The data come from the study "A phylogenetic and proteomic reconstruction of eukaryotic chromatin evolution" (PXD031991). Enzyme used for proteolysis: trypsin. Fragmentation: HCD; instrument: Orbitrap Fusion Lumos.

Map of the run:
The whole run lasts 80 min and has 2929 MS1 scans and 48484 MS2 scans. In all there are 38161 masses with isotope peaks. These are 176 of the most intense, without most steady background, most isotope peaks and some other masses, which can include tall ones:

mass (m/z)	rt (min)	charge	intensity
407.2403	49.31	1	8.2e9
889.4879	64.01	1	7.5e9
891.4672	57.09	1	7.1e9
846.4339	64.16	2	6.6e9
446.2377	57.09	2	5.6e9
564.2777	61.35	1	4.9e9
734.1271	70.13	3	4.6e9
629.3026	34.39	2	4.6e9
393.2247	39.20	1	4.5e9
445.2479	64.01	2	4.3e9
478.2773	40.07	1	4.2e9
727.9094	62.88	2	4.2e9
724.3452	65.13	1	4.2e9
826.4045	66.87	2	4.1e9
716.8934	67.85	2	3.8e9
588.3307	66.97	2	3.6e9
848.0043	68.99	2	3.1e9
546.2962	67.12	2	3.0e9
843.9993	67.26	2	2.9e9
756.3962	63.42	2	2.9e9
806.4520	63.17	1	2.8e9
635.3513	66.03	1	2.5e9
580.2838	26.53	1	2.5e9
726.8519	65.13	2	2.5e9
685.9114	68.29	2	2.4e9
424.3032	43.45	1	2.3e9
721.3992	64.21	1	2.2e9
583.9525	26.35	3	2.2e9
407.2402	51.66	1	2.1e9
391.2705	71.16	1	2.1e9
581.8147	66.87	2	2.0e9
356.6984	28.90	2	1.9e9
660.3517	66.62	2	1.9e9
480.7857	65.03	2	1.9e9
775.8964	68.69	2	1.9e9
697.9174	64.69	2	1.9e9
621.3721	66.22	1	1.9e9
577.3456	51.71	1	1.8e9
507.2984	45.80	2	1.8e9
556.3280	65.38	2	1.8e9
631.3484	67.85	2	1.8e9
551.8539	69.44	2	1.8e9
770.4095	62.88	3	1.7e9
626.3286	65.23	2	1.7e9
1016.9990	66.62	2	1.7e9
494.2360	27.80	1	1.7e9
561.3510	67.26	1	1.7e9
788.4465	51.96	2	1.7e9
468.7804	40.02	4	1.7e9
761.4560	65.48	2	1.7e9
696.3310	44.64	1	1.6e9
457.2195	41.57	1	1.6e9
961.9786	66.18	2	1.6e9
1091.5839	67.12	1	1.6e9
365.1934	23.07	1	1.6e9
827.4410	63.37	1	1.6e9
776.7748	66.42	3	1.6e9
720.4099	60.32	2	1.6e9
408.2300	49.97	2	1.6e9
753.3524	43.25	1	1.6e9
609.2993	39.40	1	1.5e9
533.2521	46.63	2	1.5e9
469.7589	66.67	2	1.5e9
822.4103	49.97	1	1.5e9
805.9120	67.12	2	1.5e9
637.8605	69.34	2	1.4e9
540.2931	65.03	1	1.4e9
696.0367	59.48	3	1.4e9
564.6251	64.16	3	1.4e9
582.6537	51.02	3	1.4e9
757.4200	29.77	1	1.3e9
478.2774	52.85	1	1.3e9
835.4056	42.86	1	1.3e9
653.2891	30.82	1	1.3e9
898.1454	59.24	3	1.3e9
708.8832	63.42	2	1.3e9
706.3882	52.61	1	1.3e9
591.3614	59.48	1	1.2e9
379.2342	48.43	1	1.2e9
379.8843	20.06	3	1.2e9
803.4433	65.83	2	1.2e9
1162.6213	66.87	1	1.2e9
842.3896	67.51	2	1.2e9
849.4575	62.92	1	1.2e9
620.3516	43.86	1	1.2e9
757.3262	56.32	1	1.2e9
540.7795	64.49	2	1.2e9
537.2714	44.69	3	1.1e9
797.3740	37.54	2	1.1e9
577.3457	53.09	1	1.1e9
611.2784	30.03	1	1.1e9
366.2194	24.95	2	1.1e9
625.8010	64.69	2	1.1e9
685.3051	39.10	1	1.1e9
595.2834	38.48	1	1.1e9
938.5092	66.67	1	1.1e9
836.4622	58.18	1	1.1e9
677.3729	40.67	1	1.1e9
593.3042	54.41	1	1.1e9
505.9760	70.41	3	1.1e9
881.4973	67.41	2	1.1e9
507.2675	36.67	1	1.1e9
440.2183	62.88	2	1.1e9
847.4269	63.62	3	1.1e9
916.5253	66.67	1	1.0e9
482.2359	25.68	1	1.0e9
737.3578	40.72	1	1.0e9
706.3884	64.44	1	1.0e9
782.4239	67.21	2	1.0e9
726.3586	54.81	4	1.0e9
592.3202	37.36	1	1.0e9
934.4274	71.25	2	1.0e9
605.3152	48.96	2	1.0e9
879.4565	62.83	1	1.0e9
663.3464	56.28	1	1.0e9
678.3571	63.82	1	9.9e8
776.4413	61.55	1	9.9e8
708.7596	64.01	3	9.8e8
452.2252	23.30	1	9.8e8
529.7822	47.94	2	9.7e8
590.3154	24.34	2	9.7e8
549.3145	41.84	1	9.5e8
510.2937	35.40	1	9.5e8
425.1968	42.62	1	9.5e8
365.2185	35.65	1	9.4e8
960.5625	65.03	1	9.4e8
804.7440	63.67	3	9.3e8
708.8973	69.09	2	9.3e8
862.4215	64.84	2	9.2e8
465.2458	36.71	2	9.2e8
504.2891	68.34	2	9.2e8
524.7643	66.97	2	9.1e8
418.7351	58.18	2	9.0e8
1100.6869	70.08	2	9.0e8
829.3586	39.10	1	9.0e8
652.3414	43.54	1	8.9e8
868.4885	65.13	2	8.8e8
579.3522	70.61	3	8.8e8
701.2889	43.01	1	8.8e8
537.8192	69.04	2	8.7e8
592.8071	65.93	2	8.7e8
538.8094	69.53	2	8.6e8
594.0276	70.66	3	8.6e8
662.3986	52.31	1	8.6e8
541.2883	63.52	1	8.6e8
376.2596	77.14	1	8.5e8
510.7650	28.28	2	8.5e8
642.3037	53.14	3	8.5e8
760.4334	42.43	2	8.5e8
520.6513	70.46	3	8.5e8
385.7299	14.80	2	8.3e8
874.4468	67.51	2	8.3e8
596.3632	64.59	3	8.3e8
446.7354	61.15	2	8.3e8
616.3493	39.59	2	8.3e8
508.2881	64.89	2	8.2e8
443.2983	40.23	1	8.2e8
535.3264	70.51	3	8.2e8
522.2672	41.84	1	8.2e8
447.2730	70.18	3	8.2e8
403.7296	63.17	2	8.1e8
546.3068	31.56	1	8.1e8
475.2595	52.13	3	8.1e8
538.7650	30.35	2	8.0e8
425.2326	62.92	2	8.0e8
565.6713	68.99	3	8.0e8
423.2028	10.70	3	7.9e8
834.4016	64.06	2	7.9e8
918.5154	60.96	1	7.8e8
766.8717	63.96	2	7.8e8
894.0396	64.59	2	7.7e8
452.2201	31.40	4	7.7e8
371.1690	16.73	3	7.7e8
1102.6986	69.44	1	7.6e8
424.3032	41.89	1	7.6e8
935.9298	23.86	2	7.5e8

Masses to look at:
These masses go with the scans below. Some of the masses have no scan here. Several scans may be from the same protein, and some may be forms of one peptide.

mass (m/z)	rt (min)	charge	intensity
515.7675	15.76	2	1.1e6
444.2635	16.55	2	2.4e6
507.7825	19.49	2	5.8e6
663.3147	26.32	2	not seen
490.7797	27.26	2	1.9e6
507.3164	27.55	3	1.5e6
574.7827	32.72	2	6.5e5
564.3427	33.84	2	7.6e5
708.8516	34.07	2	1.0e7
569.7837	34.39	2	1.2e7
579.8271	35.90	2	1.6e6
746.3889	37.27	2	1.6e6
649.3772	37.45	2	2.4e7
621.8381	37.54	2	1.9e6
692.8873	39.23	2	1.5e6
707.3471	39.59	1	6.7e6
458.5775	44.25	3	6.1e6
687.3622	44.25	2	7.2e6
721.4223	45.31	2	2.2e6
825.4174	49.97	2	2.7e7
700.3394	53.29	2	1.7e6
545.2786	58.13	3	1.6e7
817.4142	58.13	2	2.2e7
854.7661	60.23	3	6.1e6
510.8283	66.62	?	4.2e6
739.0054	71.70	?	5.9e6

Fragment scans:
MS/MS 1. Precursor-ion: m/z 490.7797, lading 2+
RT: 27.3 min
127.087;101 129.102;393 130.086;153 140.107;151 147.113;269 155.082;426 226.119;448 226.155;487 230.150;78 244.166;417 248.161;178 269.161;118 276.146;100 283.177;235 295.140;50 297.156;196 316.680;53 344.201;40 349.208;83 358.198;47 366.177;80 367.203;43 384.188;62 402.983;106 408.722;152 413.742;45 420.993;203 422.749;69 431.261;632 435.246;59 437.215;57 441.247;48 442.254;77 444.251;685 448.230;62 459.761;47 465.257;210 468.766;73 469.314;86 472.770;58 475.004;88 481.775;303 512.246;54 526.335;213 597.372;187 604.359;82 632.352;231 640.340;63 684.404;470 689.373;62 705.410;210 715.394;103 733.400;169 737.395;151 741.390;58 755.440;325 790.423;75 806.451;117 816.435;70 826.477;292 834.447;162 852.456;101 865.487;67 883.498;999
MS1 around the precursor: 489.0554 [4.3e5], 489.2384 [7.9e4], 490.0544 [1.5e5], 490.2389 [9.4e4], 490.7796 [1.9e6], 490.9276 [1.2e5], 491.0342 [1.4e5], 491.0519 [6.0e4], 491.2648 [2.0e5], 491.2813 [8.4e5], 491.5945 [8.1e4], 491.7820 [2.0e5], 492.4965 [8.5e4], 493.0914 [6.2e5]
Peaks accounted for: 147.11 y1 +K; 244.17 y2 +P; 469.31 y4 +PK; 526.34 y5 +G; 597.37 y6 +A; 684.40 y7 +S; 755.44 y8 +A; 826.48 y9 +A; 413.74 y9^2+; 883.50 y10 +G; 442.25 y10^2+; 155.08 b2 +PG; 226.12 b3 +A; 297.16 b4 +A; 384.19 b5 +S; 512.25 b7 +AG; 737.40 b9 +PK; 834.45 b10 +P; 129.10 y1-H2O; 130.09 y1-NH3; 226.16 y2-H2O; 865.49 y10-H2O; 366.18 b5-H2O; 437.22 b6-H2O; 816.44 b10-H2O; 408.72 b10-H2O^2+; 127.09 a2; 269.16 a4; 806.45 a10; 481.78 prec-H2O^2+; 283.18 internal GPK
Putative peptide: PGAASAGPKPK [secure]
Source protein: Prefoldin subunit beta (pfdB, A0A060HM00, Nitrososphaera viennensis)

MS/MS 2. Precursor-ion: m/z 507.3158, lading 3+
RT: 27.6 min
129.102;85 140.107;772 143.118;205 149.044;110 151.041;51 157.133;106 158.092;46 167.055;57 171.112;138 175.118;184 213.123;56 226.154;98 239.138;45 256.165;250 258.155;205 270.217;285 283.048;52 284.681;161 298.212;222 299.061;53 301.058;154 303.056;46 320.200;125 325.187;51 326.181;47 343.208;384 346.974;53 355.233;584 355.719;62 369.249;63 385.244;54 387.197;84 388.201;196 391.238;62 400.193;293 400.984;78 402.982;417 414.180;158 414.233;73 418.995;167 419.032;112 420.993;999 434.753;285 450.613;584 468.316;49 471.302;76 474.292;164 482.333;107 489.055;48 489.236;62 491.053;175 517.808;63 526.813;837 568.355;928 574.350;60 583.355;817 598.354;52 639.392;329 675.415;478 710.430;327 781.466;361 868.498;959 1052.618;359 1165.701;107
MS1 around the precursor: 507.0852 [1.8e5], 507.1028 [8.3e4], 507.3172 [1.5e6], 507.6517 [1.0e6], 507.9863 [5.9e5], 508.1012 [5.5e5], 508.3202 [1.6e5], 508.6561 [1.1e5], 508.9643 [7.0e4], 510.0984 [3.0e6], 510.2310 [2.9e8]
Peaks accounted for: 175.12 y1 +R; 343.21 y3 +PA; 471.30 y4 +K; 568.36 y5 +P; 284.68 y5^2+; 639.39 y6 +A; 320.20 y6^2+; 710.43 y7 +A; 355.72 y7^2+; 781.47 y8 +A; 391.24 y8^2+; 868.50 y9 +S; 434.75 y9^2+; 1052.62 y10 +K(+56.03); 526.81 y10^2+; 1165.70 y11 +I; 583.36 y11^2+; 675.42 y12^2+ +K(+56.03); 450.61 y12^3+; 474.29 y13^3+ +A; 171.11 b2 +VA; 355.23 b3 +K(+56.03); 468.32 b4 +I; 158.09 y1-NH3; 326.18 y3-NH3; 517.81 y10-H2O^2+; 574.35 y11-H2O^2+; 143.12 a2; 226.15 internal PK; 256.17 internal AK(+56.03); 270.22 internal K(+56.03)I-CO; 298.21 internal K(+56.03)I; 369.25 internal AK(+56.03)I; 385.24 internal IK(+56.03)S; 414.23 internal K(+56.03)SAA; 482.33 internal K(+56.03)IK(+56.03)
Putative peptide: VAK(+56.03)IK(+56.03)SAAAPKPAR [probable]
Source protein: Uncharacterized protein (NVIE_002240, A0A060HCG6, Nitrososphaera viennensis)

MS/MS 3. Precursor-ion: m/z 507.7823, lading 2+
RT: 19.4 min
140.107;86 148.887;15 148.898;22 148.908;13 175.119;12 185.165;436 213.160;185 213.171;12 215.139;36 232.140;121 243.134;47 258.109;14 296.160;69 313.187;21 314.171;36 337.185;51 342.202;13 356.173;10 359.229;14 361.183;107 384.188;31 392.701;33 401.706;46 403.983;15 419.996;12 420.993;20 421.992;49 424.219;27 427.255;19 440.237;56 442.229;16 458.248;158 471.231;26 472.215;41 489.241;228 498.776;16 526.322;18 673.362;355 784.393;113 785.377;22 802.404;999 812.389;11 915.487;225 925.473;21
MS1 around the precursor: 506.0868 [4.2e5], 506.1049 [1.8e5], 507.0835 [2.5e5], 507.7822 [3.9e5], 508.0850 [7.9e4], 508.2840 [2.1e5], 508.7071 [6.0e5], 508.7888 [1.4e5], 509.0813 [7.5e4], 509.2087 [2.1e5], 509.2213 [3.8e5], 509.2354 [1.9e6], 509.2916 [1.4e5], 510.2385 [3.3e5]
Peaks accounted for: 175.12 y1 +R; 232.14 y2 +G; 361.18 y3 +E; 489.24 y4 +Q; 673.36 y5 +K(+56.03); 337.19 y5^2+; 802.40 y6 +E; 401.71 y6^2+; 915.49 y7 +L; 458.25 y7^2+; 213.16 b2 +VL; 342.20 b3 +E; 526.32 b4 +K(+56.03); 471.23 y4-H2O; 472.22 y4-NH3; 784.39 y6-H2O; 785.38 y6-NH3; 392.70 y6-H2O^2+; 185.17 a2; 498.78 prec-H2O^2+; 215.14 internal LE-CO; 243.13 internal LE; 258.11 internal QE; 296.16 internal EK(+56.03)-H2O; 313.19 internal K(+56.03)Q; 314.17 internal EK(+56.03); 424.22 internal EK(+56.03)Q-H2O; 427.26 internal LEK(+56.03); 442.23 internal EK(+56.03)Q
Putative peptide: VLEK(+56.03)QEGR [probable]
Source protein: Prefoldin subunit beta (pfdB, A0A060HM00, Nitrososphaera viennensis)

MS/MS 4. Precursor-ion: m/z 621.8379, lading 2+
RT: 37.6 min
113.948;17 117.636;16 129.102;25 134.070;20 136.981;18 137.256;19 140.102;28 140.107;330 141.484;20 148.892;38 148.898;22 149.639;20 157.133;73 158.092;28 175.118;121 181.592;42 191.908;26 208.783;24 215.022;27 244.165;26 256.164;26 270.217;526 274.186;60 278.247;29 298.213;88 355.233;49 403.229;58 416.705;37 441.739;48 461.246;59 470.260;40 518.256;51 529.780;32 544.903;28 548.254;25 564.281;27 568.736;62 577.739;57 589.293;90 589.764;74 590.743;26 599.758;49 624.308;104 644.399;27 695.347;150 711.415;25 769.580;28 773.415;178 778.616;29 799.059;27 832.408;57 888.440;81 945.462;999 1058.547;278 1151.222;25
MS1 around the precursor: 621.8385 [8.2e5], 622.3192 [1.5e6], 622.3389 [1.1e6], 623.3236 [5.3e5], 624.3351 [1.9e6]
Peaks accounted for: 175.12 y1 +R; 274.19 y2 +V; 403.23 y3 +E; 518.26 y4 +D; 589.29 y5 +A; 773.42 y6 +K(+56.03); 888.44 y7 +D; 945.46 y8 +G; 1058.55 y9 +L; 529.78 y9^2+; 298.21 b2 +K(+56.03)L; 355.23 b3 +G; 470.26 b4 +D; 158.09 y1-NH3; 157.13 a1; 270.22 a2; 256.16 internal K(+56.03)A
Putative peptide: K(+56.03)LGDK(+56.03)ADEVR [probable]
Source protein: Peptidyl-prolyl cis-trans isomerase (NVIE_012080, A0A060HPH9, Nitrososphaera viennensis)

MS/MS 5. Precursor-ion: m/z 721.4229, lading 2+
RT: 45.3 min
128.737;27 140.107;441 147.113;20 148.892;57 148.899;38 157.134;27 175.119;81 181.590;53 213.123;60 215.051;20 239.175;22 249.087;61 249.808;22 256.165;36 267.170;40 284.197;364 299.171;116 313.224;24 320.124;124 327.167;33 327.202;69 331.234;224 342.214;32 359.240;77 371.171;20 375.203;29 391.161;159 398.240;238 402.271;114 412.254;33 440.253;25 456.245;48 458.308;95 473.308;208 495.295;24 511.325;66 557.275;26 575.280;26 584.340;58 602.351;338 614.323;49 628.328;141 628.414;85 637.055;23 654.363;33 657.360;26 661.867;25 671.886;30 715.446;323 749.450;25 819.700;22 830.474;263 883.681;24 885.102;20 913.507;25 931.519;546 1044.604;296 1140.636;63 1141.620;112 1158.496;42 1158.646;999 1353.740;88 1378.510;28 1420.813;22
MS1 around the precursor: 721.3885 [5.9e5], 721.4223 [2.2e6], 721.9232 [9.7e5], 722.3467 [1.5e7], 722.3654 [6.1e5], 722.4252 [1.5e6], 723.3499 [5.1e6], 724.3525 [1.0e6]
Peaks accounted for: 175.12 y1 +R; 359.24 y2 +K(+56.03); 458.31 y3 +V; 628.41 y5 +GI; 715.45 y6 +S; 830.47 y7 +D; 931.52 y8 +T; 1044.60 y9 +L; 1158.65 y10 +N; 671.89 y11^2+ +K(+56.03); 284.20 b2 +VK(+56.03); 398.24 b3 +N; 511.33 b4 +L; 342.21 y2-NH3; 913.51 y8-H2O; 1140.64 y10-H2O; 1141.62 y10-NH3; 267.17 b2-NH3; 299.17 internal K(+56.03)N; 412.25 internal K(+56.03)NL
Putative peptide: VK(+56.03)NLTDSGIVK(+56.03)R [probable]
Source protein: Putative transcriptional regulator, AsnC family (NVIE_016470, A0A060HH57, Nitrososphaera viennensis)

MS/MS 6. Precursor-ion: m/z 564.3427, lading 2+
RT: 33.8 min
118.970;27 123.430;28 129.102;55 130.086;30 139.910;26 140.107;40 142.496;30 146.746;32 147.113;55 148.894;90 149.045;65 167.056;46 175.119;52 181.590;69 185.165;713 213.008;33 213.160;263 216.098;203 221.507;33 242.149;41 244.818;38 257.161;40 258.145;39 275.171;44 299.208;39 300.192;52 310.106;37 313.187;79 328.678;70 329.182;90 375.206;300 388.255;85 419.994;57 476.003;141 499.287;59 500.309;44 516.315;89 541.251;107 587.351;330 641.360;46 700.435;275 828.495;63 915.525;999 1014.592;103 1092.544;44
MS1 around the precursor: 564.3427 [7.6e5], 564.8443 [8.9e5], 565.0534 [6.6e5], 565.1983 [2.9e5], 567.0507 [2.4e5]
Peaks accounted for: 147.11 y1 +K; 275.17 y2 +Q; 388.26 y3 +L; 516.32 y4 +Q; 587.35 y5 +A; 700.44 y6 +I; 828.50 y7 +Q; 915.53 y8 +S; 1014.59 y9 +V; 213.16 b2 +LV; 300.19 b3 +S; 129.10 y1-H2O; 130.09 y1-NH3; 257.16 y2-H2O; 258.15 y2-NH3; 499.29 y4-NH3; 185.17 a2; 216.10 internal SQ; 242.15 internal QI; 313.19 internal QIA; 329.18 internal SQI
Putative peptide: LVSQIAQLQK [secure]
Source protein: Uncharacterized protein (NVIE_002240, A0A060HCG6, Nitrososphaera viennensis)

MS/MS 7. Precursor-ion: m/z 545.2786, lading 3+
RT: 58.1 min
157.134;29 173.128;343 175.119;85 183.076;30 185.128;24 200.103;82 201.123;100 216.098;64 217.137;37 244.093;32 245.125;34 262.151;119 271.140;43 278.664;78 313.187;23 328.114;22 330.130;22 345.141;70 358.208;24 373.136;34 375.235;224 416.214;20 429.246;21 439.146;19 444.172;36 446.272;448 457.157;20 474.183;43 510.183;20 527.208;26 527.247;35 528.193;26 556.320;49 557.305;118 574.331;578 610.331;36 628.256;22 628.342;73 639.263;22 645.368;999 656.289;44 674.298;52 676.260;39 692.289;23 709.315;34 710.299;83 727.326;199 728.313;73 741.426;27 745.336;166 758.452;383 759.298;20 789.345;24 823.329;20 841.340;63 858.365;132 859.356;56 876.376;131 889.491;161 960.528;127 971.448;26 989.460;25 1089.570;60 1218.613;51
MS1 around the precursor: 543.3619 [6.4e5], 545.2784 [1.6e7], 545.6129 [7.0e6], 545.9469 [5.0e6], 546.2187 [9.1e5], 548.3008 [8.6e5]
Peaks accounted for: 175.12 y1 +R; 262.15 y2 +S; 375.24 y3 +L; 446.27 y4 +A; 574.33 y5 +Q; 645.37 y6 +A; 758.45 y7 +I; 889.49 y8 +M; 960.53 y9 +A; 1089.57 y10 +E; 1218.61 y11 +E; 201.12 b2 +TV; 416.21 b4 +TN; 674.30 b6 +EE; 745.34 b7 +A; 876.38 b8 +M; 989.46 b9 +I; 245.13 y2-NH3; 358.21 y3-NH3; 429.25 y4-NH3; 556.32 y5-H2O; 557.31 y5-NH3; 278.66 y5-H2O^2+; 628.34 y6-NH3; 741.43 y7-NH3; 527.25 b5-H2O; 656.29 b6-H2O; 727.33 b7-H2O; 728.31 b7-NH3; 858.37 b8-H2O; 859.36 b8-NH3; 971.45 b9-H2O; 173.13 a2; 157.13 internal IA-CO; 185.13 internal IA; 200.10 internal AQ; 216.10 internal TN; 244.09 internal NE; 271.14 internal AQA; 313.19 internal IAQ; 330.13 internal EEA; 345.14 internal TNE; 373.14 internal NEE; 444.17 internal NEEA; 474.18 internal TNEE
Putative peptide: TVTNEEAMIAQALSR [secure]
Source protein: Uncharacterized protein (NVIE_002240, A0A060HCG6, Nitrososphaera viennensis)

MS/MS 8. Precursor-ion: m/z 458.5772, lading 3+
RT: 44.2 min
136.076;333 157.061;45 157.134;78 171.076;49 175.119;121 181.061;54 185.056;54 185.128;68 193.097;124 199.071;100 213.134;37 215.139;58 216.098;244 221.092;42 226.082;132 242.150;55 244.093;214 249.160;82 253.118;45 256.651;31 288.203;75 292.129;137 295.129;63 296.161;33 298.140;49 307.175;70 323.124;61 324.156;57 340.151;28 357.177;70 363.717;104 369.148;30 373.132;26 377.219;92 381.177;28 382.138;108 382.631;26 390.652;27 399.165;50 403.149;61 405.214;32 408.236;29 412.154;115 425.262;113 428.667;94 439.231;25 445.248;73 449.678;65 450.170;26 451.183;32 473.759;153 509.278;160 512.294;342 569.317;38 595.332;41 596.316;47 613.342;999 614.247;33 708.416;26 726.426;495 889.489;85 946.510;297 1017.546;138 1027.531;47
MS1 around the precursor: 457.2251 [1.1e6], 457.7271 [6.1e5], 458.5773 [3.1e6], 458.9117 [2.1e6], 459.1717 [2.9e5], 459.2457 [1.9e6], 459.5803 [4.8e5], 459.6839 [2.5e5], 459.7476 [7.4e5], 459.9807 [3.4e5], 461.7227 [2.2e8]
Peaks accounted for: 175.12 y1 +R; 288.20 y2 +L; 425.26 y3 +H; 213.13 y3^2+; 512.29 y4 +S; 256.65 y4^2+; 613.34 y5 +T; 307.18 y5^2+; 726.43 y6 +I; 363.72 y6^2+; 889.49 y7 +Y; 445.25 y7^2+; 946.51 y8 +G; 473.76 y8^2+; 1017.55 y9 +A; 509.28 y9^2+; 244.09 b2 +NE; 357.18 b3 +L; 408.24 y3-NH3; 595.33 y5-H2O; 596.32 y5-NH3; 708.42 y6-H2O; 226.08 b2-H2O; 340.15 b3-NH3; 216.10 a2; 157.13 internal LA-CO; 185.13 internal LA; 193.10 internal GY-CO; 215.14 internal IT; 221.09 internal GY; 242.15 internal LAG; 292.13 internal AGY; 405.21 internal LAGY; 439.23 internal ITSH; 136.08 imm(Y)
Putative peptide: NELAGYITSHLR [secure]
Source protein: 30S ribosomal protein S17e (rps17e, A0A060HI72, Nitrososphaera viennensis)

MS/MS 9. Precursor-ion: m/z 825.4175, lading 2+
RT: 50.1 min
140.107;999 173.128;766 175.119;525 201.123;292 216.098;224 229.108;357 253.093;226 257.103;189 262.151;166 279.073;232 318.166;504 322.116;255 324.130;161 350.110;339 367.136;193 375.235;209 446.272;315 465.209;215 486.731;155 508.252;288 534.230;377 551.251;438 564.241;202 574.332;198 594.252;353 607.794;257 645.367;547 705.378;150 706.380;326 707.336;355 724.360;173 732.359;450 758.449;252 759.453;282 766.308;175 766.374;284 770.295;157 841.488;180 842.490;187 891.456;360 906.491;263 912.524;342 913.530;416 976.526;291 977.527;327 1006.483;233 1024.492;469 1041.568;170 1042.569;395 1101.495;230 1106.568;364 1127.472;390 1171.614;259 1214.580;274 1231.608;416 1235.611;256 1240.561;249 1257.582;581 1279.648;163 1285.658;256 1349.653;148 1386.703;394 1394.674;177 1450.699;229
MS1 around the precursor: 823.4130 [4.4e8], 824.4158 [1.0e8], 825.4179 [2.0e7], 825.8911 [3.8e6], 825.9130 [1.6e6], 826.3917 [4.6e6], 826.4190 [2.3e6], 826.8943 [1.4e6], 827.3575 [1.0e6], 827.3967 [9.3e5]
Relative to scan 7, this peptide measures about 16.01 Da heavier. The peaks in common include that scan's b2, y1, y2, y3, y4, y5, y6 and y7. Shifted by that mass: that scan's y9 to 976.53.
Peaks accounted for: 175.12 y1 +R; 262.15 y2 +S; 375.24 y3 +L; 446.27 y4 +A; 574.33 y5 +Q; 645.37 y6 +A; 758.45 y7 +I; 976.53 y9 +AM(+15.99); 201.12 b2 +TV; 841.49 y8-CH4SO; 912.52 y9-CH4SO; 1041.57 y10-CH4SO; 766.37 y14-NH3^2+; 1257.58 b12-H2O; 173.13 a2; 842.49 y8-CH4SO isotope; 977.53 y9 isotope
Putative peptide: TVTNEEAM(+15.99)IAQALSR [probable]
Source protein: Uncharacterized protein (NVIE_002240, A0A060HCG6, Nitrososphaera viennensis)

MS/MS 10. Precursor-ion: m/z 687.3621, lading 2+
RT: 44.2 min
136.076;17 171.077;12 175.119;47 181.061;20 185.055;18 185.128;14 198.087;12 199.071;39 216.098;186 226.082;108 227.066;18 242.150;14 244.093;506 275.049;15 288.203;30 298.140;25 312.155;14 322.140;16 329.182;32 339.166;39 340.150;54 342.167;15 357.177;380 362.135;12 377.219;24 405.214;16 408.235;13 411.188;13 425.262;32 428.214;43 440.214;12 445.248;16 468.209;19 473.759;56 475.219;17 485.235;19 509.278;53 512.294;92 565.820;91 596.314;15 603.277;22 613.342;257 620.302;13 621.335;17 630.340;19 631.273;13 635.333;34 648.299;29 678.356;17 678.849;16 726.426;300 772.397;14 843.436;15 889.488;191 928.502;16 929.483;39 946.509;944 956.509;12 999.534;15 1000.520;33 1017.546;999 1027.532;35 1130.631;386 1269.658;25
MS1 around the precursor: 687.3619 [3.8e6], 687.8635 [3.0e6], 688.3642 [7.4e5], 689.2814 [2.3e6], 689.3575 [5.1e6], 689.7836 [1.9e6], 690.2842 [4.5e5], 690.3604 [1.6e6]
The same neutral mass as scan 8, in a different charge state and at about the same time. Shared peaks include that scan's y5, y6, y7, y7^2+, y8, y8^2+, y9 and y9^2+.
Peaks accounted for: 175.12 y1 +R; 288.20 y2 +L; 425.26 y3 +H; 512.29 y4 +S; 613.34 y5 +T; 726.43 y6 +I; 889.49 y7 +Y; 445.25 y7^2+; 946.51 y8 +G; 473.76 y8^2+; 1017.55 y9 +A; 509.28 y9^2+; 1130.63 y10 +L; 565.82 y10^2+; 630.34 y11^2+ +E; 244.09 b2 +NE; 357.18 b3 +L; 428.21 b4 +A; 485.24 b5 +G; 648.30 b6 +Y; 408.24 y3-NH3; 596.31 y5-NH3; 928.50 y8-H2O; 929.48 y8-NH3; 999.53 y9-H2O; 1000.52 y9-NH3; 621.34 y11-H2O^2+; 226.08 b2-H2O; 227.07 b2-NH3; 339.17 b3-H2O; 340.15 b3-NH3; 411.19 b4-NH3; 468.21 b5-NH3; 631.27 b6-NH3; 216.10 a2; 329.18 a3; 620.30 a6; 678.36 prec-H2O^2+; 678.85 prec-NH3^2+; 185.13 internal LA; 242.15 internal LAG; 405.21 internal LAGY; 136.08 imm(Y)
Putative peptide: NELAGYITSHLR [secure]
Source protein: 30S ribosomal protein S17e (rps17e, A0A060HI72, Nitrososphaera viennensis)

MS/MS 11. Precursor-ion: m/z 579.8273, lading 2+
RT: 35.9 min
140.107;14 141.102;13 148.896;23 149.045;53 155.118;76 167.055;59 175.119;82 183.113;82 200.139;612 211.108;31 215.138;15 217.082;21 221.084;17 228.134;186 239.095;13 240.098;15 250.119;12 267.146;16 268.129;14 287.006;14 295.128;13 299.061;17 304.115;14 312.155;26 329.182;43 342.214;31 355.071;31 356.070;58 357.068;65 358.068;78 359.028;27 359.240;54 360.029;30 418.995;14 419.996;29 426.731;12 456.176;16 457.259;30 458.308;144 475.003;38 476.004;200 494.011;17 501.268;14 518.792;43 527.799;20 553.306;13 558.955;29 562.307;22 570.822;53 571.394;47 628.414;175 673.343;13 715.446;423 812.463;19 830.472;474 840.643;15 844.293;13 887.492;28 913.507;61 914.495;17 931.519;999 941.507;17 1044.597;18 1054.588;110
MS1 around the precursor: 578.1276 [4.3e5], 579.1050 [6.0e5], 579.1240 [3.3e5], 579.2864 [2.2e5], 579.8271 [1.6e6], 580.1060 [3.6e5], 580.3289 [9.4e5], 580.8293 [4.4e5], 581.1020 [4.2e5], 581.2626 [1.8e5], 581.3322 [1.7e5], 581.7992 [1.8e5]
Compared with scan 5, the neutral mass is about 283.19 Da lighter. Shared peaks include that scan's y1, y2, y3, y5, y6, y7, y8 and y9. Shifted by that mass: that scan's b4 to 228.13 (b2 here).
Peaks accounted for: 175.12 y1 +R; 359.24 y2 +K(+56.03); 458.31 y3 +V; 571.39 y4 +I; 628.41 y5 +G; 715.45 y6 +S; 830.47 y7 +D; 931.52 y8 +T; 1044.60 y9 +L; 228.13 b2 +NL; 329.18 b3 +T; 342.21 y2-NH3; 812.46 y7-H2O; 913.51 y8-H2O; 914.50 y8-NH3; 457.26 y8-H2O^2+; 211.11 b2-NH3; 312.16 b3-NH3; 200.14 a2; 570.82 prec-H2O^2+; 215.14 internal LT; 217.08 internal TD; 304.12 internal TDS
Putative peptide: NLTDSGIVK(+56.03)R [probable]
Source protein: Putative transcriptional regulator, AsnC family (NVIE_016470, A0A060HH57, Nitrososphaera viennensis)

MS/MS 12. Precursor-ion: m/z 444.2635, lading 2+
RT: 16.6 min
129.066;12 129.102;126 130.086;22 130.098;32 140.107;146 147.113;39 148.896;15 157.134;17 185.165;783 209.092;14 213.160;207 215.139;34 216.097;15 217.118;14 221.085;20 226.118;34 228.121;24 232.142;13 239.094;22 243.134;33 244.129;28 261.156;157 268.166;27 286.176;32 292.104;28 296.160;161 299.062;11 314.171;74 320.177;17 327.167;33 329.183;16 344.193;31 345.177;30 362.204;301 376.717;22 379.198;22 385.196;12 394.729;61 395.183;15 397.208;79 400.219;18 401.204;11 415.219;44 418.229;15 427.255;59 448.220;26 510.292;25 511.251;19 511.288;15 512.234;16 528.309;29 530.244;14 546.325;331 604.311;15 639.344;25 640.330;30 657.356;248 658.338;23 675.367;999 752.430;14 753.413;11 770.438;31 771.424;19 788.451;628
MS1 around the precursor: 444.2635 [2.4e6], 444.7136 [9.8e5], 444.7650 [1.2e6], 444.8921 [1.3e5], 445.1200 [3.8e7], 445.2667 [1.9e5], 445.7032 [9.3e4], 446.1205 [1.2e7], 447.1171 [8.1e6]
Peaks accounted for: 147.11 y1 +K; 261.16 y2 +N; 362.20 y3 +T; 546.33 y4 +K(+56.03); 675.37 y5 +E; 788.45 y6 +L; 394.73 y6^2+; 213.16 b2 +VL; 129.10 y1-H2O; 130.09 y1-NH3; 244.13 y2-NH3; 344.19 y3-H2O; 345.18 y3-NH3; 528.31 y4-H2O; 657.36 y5-H2O; 658.34 y5-NH3; 329.18 y5-H2O^2+; 770.44 y6-H2O; 771.42 y6-NH3; 185.17 a2; 215.14 internal LE-CO; 216.10 internal TN; 243.13 internal LE; 268.17 internal K(+56.03)T-H2O; 286.18 internal K(+56.03)T; 296.16 internal EK(+56.03)-H2O; 314.17 internal EK(+56.03); 397.21 internal EK(+56.03)T-H2O; 400.22 internal K(+56.03)TN; 415.22 internal EK(+56.03)T; 427.26 internal LEK(+56.03)
Putative peptide: VLEK(+56.03)TNK [probable]
Source protein: Uncharacterized protein (NVIE_002240, A0A060HCG6, Nitrososphaera viennensis)

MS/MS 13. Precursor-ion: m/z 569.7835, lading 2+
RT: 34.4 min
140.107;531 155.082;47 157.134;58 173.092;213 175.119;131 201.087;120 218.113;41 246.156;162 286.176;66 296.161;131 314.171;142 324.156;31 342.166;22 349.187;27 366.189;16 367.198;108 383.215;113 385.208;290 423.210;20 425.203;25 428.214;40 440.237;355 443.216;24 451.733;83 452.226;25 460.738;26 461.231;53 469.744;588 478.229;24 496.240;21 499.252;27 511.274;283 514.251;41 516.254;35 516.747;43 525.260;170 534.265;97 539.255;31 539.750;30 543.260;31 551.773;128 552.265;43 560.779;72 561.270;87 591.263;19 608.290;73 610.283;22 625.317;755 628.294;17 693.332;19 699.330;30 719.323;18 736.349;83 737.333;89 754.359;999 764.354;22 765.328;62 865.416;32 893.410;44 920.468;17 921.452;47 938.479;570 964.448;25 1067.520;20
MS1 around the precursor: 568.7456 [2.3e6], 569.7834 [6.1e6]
Peaks accounted for: 175.12 y1 +R; 246.16 y2 +A; 383.22 y3 +H; 440.24 y4 +G; 511.27 y5 +A; 625.32 y6 +N; 754.36 y7 +E; 938.48 y8 +K(+56.03); 469.74 y8^2+; 1067.52 y9 +E; 534.27 y9^2+; 201.09 b2 +AE; 385.21 b3 +K(+56.03); 514.25 b4 +E; 628.29 b5 +N; 699.33 b6 +A; 893.41 b8 +GH; 964.45 b9 +A; 366.19 y3-NH3; 423.21 y4-NH3; 608.29 y6-NH3; 736.35 y7-H2O; 737.33 y7-NH3; 920.47 y8-H2O; 921.45 y8-NH3; 460.74 y8-H2O^2+; 461.23 y8-NH3^2+; 525.26 y9-H2O^2+; 367.20 b3-H2O; 496.24 b4-H2O; 610.28 b5-H2O; 173.09 a2; 865.42 a8; 560.78 prec-H2O^2+; 561.27 prec-NH3^2+; 286.18 internal EK(+56.03)-CO; 296.16 internal EK(+56.03)-H2O; 314.17 internal EK(+56.03); 425.20 internal EK(+56.03)E-H2O; 428.21 internal K(+56.03)EN; 443.22 internal EK(+56.03)E; 499.25 internal K(+56.03)ENA
Putative peptide: AEK(+56.03)ENAGHAR [probable]
Source protein: Uncharacterized protein (NVIE_002240, A0A060HCG6, Nitrososphaera viennensis)

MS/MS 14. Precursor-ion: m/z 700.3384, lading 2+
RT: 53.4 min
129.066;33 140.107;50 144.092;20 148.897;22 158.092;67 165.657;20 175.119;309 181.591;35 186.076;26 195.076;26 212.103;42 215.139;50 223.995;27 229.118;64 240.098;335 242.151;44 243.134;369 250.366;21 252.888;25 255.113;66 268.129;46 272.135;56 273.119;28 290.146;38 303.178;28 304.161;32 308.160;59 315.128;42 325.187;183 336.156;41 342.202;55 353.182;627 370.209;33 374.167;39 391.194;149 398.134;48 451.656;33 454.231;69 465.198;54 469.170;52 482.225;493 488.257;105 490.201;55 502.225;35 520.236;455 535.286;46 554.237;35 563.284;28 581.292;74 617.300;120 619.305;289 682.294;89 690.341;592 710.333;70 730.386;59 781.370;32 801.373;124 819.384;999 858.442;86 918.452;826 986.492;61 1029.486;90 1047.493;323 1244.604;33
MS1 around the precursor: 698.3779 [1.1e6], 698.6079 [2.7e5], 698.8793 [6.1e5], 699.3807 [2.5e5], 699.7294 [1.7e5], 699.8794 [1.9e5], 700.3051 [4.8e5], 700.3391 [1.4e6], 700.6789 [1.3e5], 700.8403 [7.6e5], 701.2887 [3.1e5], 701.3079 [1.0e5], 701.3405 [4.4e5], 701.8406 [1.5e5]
Peaks accounted for: 175.12 y1 +R; 290.15 y2 +D; 391.19 y3 +T; 520.24 y4 +E; 619.31 y5 +V; 690.34 y6 +A; 819.38 y7 +E; 918.45 y8 +V; 1047.49 y9 +E; 240.10 b2 +(-17.03)-QQ; 353.18 b3 +L; 482.23 b4 +E; 581.29 b5 +V; 710.33 b6 +E; 781.37 b7 +A; 158.09 y1-NH3; 272.14 y2-H2O; 273.12 y2-NH3; 374.17 y3-NH3; 502.23 y4-H2O; 801.37 y7-H2O; 1029.49 y9-H2O; 336.16 b3-NH3; 465.20 b4-NH3; 563.28 b5-H2O; 212.10 a2; 325.19 a3; 454.23 a4; 215.14 internal LE-CO; 229.12 internal EV; 242.15 internal QL; 243.13 internal LE; 342.20 internal LEV
Putative peptide: (-17.03)-QQLEVEAVETDR [secure]
Source protein: Prefoldin subunit beta (pfdB, A0A060HM00, Nitrososphaera viennensis)

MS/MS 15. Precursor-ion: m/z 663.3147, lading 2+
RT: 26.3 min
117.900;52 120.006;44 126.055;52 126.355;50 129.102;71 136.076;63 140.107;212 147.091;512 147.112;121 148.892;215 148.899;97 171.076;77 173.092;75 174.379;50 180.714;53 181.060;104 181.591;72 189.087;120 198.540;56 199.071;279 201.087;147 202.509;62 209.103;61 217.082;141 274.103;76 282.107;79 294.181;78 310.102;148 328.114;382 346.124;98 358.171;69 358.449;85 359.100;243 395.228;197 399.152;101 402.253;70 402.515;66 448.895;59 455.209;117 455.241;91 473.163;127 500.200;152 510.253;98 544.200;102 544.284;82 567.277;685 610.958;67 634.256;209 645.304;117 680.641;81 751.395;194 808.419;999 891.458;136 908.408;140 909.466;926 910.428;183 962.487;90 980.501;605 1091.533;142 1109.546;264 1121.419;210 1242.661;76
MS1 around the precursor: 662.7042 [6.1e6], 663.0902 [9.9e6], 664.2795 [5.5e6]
Peaks accounted for: 147.11 y1 +K; 294.18 y2 +F; 395.23 y3 +T; 510.25 y4 +D; 567.28 y5 +G; 751.40 y6 +K(+56.03); 808.42 y7 +G; 909.47 y8 +T; 455.24 y8^2+; 980.50 y9 +A; 1109.55 y10 +E; 217.08 b2 +ES; 346.12 b3 +E; 129.10 y1-H2O; 891.46 y8-H2O; 962.49 y9-H2O; 1091.53 y10-H2O; 199.07 b2-H2O; 328.11 b3-H2O; 399.15 b4-H2O; 500.20 b5-H2O; 189.09 a2; 173.09 internal AT; 201.09 internal EA; 274.10 internal GDT
Putative peptide: ESEATGK(+56.03)GDTFK [probable]
Source protein: Elongation factor 1-alpha (ef1a, A0A060HQ54, Nitrososphaera viennensis)

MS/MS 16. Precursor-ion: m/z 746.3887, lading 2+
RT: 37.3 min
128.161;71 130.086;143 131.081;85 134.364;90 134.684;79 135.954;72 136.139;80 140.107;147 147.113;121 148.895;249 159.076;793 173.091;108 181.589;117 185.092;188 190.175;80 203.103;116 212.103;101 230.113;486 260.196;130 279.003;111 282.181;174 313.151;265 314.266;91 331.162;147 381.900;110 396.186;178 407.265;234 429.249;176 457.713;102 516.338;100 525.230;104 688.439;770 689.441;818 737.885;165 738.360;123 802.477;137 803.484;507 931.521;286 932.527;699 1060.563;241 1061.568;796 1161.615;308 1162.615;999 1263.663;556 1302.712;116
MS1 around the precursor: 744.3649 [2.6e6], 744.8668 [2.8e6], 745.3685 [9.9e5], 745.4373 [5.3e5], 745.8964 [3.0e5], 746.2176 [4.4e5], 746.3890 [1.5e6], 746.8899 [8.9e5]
Peaks accounted for: 147.11 y1 +K; 260.20 y2 +L; 407.27 y3 +F; 688.44 y5 +PK(+56.03); 802.48 y6 +N; 931.52 y7 +E; 1060.56 y8 +E; 1161.62 y9 +T; 159.08 b2 +TG; 230.11 b3 +A; 331.16 b4 +T; 130.09 y1-NH3; 212.10 b3-H2O; 313.15 b4-H2O; 131.08 a2; 429.25 internal PK(+56.03)F
Putative peptide: TGATTEENPK(+56.03)FLK [probable]
Source protein: Elongation factor 1-alpha (ef1a, A0A060HQ54, Nitrososphaera viennensis)

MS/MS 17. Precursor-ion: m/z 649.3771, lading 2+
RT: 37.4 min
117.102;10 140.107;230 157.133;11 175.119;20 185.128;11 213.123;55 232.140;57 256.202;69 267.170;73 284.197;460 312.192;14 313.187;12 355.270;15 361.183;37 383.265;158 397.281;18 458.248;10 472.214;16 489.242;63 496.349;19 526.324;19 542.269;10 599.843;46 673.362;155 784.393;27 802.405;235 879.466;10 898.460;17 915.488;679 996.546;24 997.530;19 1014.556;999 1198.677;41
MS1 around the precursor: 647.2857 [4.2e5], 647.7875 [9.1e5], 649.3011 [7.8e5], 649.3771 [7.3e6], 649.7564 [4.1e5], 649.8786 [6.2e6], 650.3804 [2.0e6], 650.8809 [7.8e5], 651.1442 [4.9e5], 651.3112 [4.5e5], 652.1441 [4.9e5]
Relative to scan 3, this peptide measures about 283.19 Da heavier. The peaks in common include scan 3's y1, y2, y3, y4, y5, y6, y7 and y7^2+. Shifted by that mass: that scan's b2 to 496.35 (b4 here).
Peaks accounted for: 175.12 y1 +R; 232.14 y2 +G; 361.18 y3 +E; 489.24 y4 +Q; 673.36 y5 +K(+56.03); 802.41 y6 +E; 915.49 y7 +L; 458.25 y7^2+; 1014.56 y8 +V; 1198.68 y9 +K(+56.03); 599.84 y9^2+; 284.20 b2 +VK(+56.03); 383.27 b3 +V; 496.35 b4 +L; 472.21 y4-NH3; 784.39 y6-H2O; 898.46 y7-NH3; 996.55 y8-H2O; 997.53 y8-NH3; 267.17 b2-NH3; 256.20 a2; 355.27 a3; 313.19 internal K(+56.03)Q; 397.28 internal K(+56.03)VL; 526.32 internal K(+56.03)VLE
Putative peptide: VK(+56.03)VLEK(+56.03)QEGR [probable]
Source protein: Prefoldin subunit beta (pfdB, A0A060HM00, Nitrososphaera viennensis)

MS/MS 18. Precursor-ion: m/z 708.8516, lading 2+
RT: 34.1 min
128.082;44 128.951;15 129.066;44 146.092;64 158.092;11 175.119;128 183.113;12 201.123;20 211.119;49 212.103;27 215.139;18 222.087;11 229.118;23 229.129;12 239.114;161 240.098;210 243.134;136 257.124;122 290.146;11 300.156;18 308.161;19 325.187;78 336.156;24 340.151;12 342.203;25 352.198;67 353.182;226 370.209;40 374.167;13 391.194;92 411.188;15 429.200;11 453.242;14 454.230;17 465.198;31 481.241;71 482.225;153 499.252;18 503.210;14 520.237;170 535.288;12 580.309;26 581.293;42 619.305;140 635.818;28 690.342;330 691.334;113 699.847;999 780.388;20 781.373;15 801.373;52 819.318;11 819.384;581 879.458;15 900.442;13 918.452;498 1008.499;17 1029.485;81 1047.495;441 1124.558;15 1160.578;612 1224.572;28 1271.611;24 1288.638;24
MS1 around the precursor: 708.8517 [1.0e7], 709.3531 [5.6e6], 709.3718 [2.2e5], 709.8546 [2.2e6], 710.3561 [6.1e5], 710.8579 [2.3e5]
Compared with scan 14, the neutral mass is about 17.03 Da heavier. The peaks in common include scan 14's y2, y3, y4, y5, y6, y7, y8 and y9. Shifted by that mass: scan 14's b2 to 257.12, b3 to 370.21, b4 to 499.25.
Peaks accounted for: 175.12 y1 +R; 290.15 y2 +D; 391.19 y3 +T; 520.24 y4 +E; 619.31 y5 +V; 690.34 y6 +A; 819.38 y7 +E; 918.45 y8 +V; 1047.50 y9 +E; 1160.58 y10 +L; 1288.64 y11 +Q; 257.12 b2 +QQ; 370.21 b3 +L; 499.25 b4 +E; 158.09 y1-NH3; 374.17 y3-NH3; 503.21 y4-NH3; 801.37 y7-H2O; 900.44 y8-H2O; 1029.49 y9-H2O; 1271.61 y11-NH3; 635.82 y11-H2O^2+; 239.11 b2-H2O; 240.10 b2-NH3; 352.20 b3-H2O; 353.18 b3-NH3; 481.24 b4-H2O; 482.23 b4-NH3; 580.31 b5-H2O; 581.29 b5-NH3; 780.39 b7-H2O; 781.37 b7-NH3; 879.46 b8-H2O; 1008.50 b9-H2O; 1224.57 b11-H2O; 229.13 a2; 699.85 prec-H2O^2+; 201.12 internal EV-CO; 215.14 internal LE-CO; 229.12 internal EV; 243.13 internal LE; 300.16 internal VEA; 342.20 internal LEV; 429.20 internal EVEA
Putative peptide: QQLEVEAVETDR [secure]
Source protein: Prefoldin subunit beta (pfdB, A0A060HM00, Nitrososphaera viennensis)

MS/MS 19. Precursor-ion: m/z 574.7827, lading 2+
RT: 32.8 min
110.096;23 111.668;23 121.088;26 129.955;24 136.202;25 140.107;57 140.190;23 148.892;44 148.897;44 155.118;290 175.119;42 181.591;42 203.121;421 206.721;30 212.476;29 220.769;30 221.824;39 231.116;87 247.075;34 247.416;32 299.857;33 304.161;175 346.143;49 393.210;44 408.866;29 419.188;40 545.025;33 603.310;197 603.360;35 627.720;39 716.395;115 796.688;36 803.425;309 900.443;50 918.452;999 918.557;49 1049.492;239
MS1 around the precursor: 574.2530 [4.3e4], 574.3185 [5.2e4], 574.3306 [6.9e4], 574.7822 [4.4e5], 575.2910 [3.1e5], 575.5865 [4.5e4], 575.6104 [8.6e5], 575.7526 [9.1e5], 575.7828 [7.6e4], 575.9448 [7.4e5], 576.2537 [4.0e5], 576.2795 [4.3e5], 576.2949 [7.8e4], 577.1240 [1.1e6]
Peaks accounted for: 175.12 y1 +R; 304.16 y2 +E; 419.19 y3 +D; 603.31 y4 +K(+56.03); 716.40 y5 +I; 803.43 y6 +S; 918.45 y7 +D; 1049.49 y8 +M; 231.12 b2 +VM; 346.14 b3 +D; 393.21 y6-H2O^2+; 900.44 y7-H2O; 203.12 a2; 247.08 internal MD
Putative peptide: VMDSIK(+56.03)DER [probable]
Source protein: Elongation factor 1-alpha (ef1a, A0A060HQ54, Nitrososphaera viennensis)

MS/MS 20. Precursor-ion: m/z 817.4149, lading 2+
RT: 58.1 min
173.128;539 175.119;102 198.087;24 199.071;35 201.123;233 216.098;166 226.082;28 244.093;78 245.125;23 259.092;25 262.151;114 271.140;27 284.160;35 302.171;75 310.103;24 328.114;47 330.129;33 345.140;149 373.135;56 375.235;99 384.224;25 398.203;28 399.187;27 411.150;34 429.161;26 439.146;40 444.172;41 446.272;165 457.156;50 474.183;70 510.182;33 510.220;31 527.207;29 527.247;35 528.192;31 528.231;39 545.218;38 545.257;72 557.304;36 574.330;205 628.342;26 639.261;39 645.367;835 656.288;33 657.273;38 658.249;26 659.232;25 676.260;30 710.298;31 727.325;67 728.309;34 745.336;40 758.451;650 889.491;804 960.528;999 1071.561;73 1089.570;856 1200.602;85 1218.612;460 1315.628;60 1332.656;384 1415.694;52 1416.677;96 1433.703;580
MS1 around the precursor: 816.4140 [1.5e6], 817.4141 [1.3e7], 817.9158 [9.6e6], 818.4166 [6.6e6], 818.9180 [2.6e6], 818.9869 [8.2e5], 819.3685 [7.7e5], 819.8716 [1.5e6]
Same neutral mass as scan 7, at another charge and at about the same time. The peaks in common include scan 7's y4, y5, y6, y7, y8, y9, y10 and y11.
Peaks accounted for: 175.12 y1 +R; 262.15 y2 +S; 375.24 y3 +L; 446.27 y4 +A; 574.33 y5 +Q; 645.37 y6 +A; 758.45 y7 +I; 889.49 y8 +M; 960.53 y9 +A; 1089.57 y10 +E; 1218.61 y11 +E; 1332.66 y12 +N; 1433.70 y13 +T; 201.12 b2 +TV; 302.17 b3 +T; 545.26 b5 +NE; 745.34 b7 +EA; 245.13 y2-NH3; 557.30 y5-NH3; 628.34 y6-NH3; 1071.56 y10-H2O; 1200.60 y11-H2O; 1315.63 y12-NH3; 1415.69 y13-H2O; 1416.68 y13-NH3; 284.16 b3-H2O; 398.20 b4-H2O; 399.19 b4-NH3; 527.25 b5-H2O; 528.23 b5-NH3; 656.29 b6-H2O; 657.27 b6-NH3; 727.33 b7-H2O; 728.31 b7-NH3; 173.13 a2; 198.09 internal TN-H2O; 216.10 internal TN; 226.08 internal NE-H2O; 244.09 internal NE; 259.09 internal EE; 271.14 internal AQA; 330.13 internal EEA; 345.14 internal TNE; 373.14 internal NEE; 384.22 internal IAQA; 444.17 internal NEEA; 474.18 internal TNEE
Putative peptide: TVTNEEAMIAQALSR [secure]
Source protein: Uncharacterized protein (NVIE_002240, A0A060HCG6, Nitrososphaera viennensis)

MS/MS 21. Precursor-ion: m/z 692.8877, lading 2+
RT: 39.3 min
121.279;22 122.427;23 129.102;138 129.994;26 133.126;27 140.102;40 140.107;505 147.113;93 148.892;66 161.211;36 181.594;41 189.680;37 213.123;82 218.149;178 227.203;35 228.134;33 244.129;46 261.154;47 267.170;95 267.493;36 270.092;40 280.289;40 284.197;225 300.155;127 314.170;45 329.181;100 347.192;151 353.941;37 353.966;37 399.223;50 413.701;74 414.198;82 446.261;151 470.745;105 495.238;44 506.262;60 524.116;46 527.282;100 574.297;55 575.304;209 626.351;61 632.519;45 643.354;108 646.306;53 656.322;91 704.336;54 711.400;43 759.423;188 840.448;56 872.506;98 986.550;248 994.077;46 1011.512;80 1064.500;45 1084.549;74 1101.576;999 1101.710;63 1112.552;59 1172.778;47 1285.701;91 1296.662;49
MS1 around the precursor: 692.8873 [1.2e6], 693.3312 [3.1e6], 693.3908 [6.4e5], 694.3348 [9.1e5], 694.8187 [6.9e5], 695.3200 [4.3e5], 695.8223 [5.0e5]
Peaks accounted for: 147.11 y1 +K; 218.15 y2 +A; 347.19 y3 +E; 446.26 y4 +V; 575.30 y5 +E; 759.42 y6 +K(+56.03); 872.51 y7 +L; 986.55 y8 +N; 1101.58 y9 +D; 1285.70 y10 +K(+56.03); 643.35 y10^2+; 284.20 b2 +VK(+56.03); 399.22 b3 +D; 626.35 b5 +NL; 129.10 y1-H2O; 329.18 y3-H2O; 1084.55 y9-NH3; 267.17 b2-NH3; 228.13 internal NL; 300.16 internal K(+56.03)D; 314.17 internal K(+56.03)E; 414.20 internal K(+56.03)DN; 527.28 internal K(+56.03)DNL
Putative peptide: VK(+56.03)DNLK(+56.03)EVEAK [probable]
Source protein: Prefoldin subunit beta (pfdB, A0A060HM00, Nitrososphaera viennensis)

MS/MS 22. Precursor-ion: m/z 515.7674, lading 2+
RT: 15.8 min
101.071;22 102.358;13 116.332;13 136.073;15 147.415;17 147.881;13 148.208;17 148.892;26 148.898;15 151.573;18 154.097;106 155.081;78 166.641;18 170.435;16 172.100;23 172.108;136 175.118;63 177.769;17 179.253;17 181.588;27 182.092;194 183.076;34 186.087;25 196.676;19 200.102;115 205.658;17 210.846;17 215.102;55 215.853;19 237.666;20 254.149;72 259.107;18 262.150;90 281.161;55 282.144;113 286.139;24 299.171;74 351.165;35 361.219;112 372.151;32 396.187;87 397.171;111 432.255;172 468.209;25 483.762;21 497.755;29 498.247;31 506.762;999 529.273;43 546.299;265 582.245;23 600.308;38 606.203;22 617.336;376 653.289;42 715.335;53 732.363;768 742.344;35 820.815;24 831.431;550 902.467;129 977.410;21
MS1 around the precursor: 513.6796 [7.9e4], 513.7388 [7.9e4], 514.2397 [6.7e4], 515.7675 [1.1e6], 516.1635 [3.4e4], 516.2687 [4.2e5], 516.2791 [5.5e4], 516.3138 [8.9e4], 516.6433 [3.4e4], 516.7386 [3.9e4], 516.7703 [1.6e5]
Peaks accounted for: 175.12 y1 +R; 262.15 y2 +S; 361.22 y3 +V; 432.26 y4 +A; 546.30 y5 +N; 617.34 y6 +A; 732.36 y7 +D; 831.43 y8 +V; 902.47 y9 +A; 200.10 b2 +QA; 299.17 b3 +V; 529.27 y5-NH3; 600.31 y6-NH3; 715.34 y7-NH3; 182.09 b2-H2O; 183.08 b2-NH3; 281.16 b3-H2O; 282.14 b3-NH3; 396.19 b4-H2O; 397.17 b4-NH3; 468.21 b5-NH3; 582.25 b6-NH3; 653.29 b7-NH3; 101.07 a1; 172.11 a2; 506.76 prec-H2O^2+; 186.09 internal AN; 215.10 internal VD; 286.14 internal AVD; 372.15 internal DANA
Putative peptide: QAVDANAVSR [secure]
Source protein: CoA-binding protein (NVIE_003120, A0A060HMT2, Nitrososphaera viennensis)

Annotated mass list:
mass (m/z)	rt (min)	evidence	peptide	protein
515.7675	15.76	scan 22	QAVDANAVSR	CoA-binding protein (A0A060HMT2)
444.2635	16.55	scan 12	VLEK(+56.03)TNK	Uncharacterized protein (A0A060HCG6)
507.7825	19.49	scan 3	VLEK(+56.03)QEGR	pfdB
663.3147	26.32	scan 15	ESEATGK(+56.03)GDTFK	ef1a
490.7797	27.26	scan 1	PGAASAGPKPK	pfdB
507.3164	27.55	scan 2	VAK(+56.03)IK(+56.03)SAAAPKPAR	Uncharacterized protein (A0A060HCG6)
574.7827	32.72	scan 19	VMDSIK(+56.03)DER	ef1a
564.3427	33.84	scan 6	LVSQIAQLQK	Uncharacterized protein (A0A060HCG6)
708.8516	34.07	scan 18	QQLEVEAVETDR	pfdB
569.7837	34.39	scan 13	AEK(+56.03)ENAGHAR	Uncharacterized protein (A0A060HCG6)
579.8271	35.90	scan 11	NLTDSGIVK(+56.03)R	Putative transcriptional regulator, AsnC family (A0A060HH57)
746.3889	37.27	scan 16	TGATTEENPK(+56.03)FLK	ef1a
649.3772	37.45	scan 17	VK(+56.03)VLEK(+56.03)QEGR	pfdB
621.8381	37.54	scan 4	K(+56.03)LGDK(+56.03)ADEVR	Peptidyl-prolyl cis-trans isomerase (A0A060HPH9)
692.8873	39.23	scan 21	VK(+56.03)DNLK(+56.03)EVEAK	pfdB
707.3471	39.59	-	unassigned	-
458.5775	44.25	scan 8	NELAGYITSHLR	rps17e
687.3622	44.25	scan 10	NELAGYITSHLR	rps17e
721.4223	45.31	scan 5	VK(+56.03)NLTDSGIVK(+56.03)R	Putative transcriptional regulator, AsnC family (A0A060HH57)
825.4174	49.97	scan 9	TVTNEEAM(+15.99)IAQALSR	Uncharacterized protein (A0A060HCG6)
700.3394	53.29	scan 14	(-17.03)-QQLEVEAVETDR	pfdB
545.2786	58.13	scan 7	TVTNEEAMIAQALSR	Uncharacterized protein (A0A060HCG6)
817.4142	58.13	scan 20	TVTNEEAMIAQALSR	Uncharacterized protein (A0A060HCG6)
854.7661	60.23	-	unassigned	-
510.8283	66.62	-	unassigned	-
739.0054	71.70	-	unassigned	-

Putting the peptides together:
- Scans 1, 3, 14, 17, 18 and 21: 5 peptides of Prefoldin subunit beta (pfdB, A0A060HM00, Nitrososphaera viennensis). These scans cover residues 5-16, 61-81 and 91-101 of its 103 residues.
- Scans 2, 6, 7, 9, 12, 13 and 20: 5 peptides of Uncharacterized protein (NVIE_002240, A0A060HCG6, Nitrososphaera viennensis). These scans cover residues 43-57, 64-70, 82-91, 100-109 and 111-124 of its 140 residues.
- Scans 5 and 11: 2 peptides of Putative transcriptional regulator, AsnC family (NVIE_016470, A0A060HH57, Nitrososphaera viennensis). These scans cover residues 54-65 of its 153 residues.
- Scans 15, 16 and 19: 3 peptides of Elongation factor 1-alpha (ef1a, A0A060HQ54, Nitrososphaera viennensis). These scans cover residues 46-57, 61-69 and 370-382 of its 437 residues.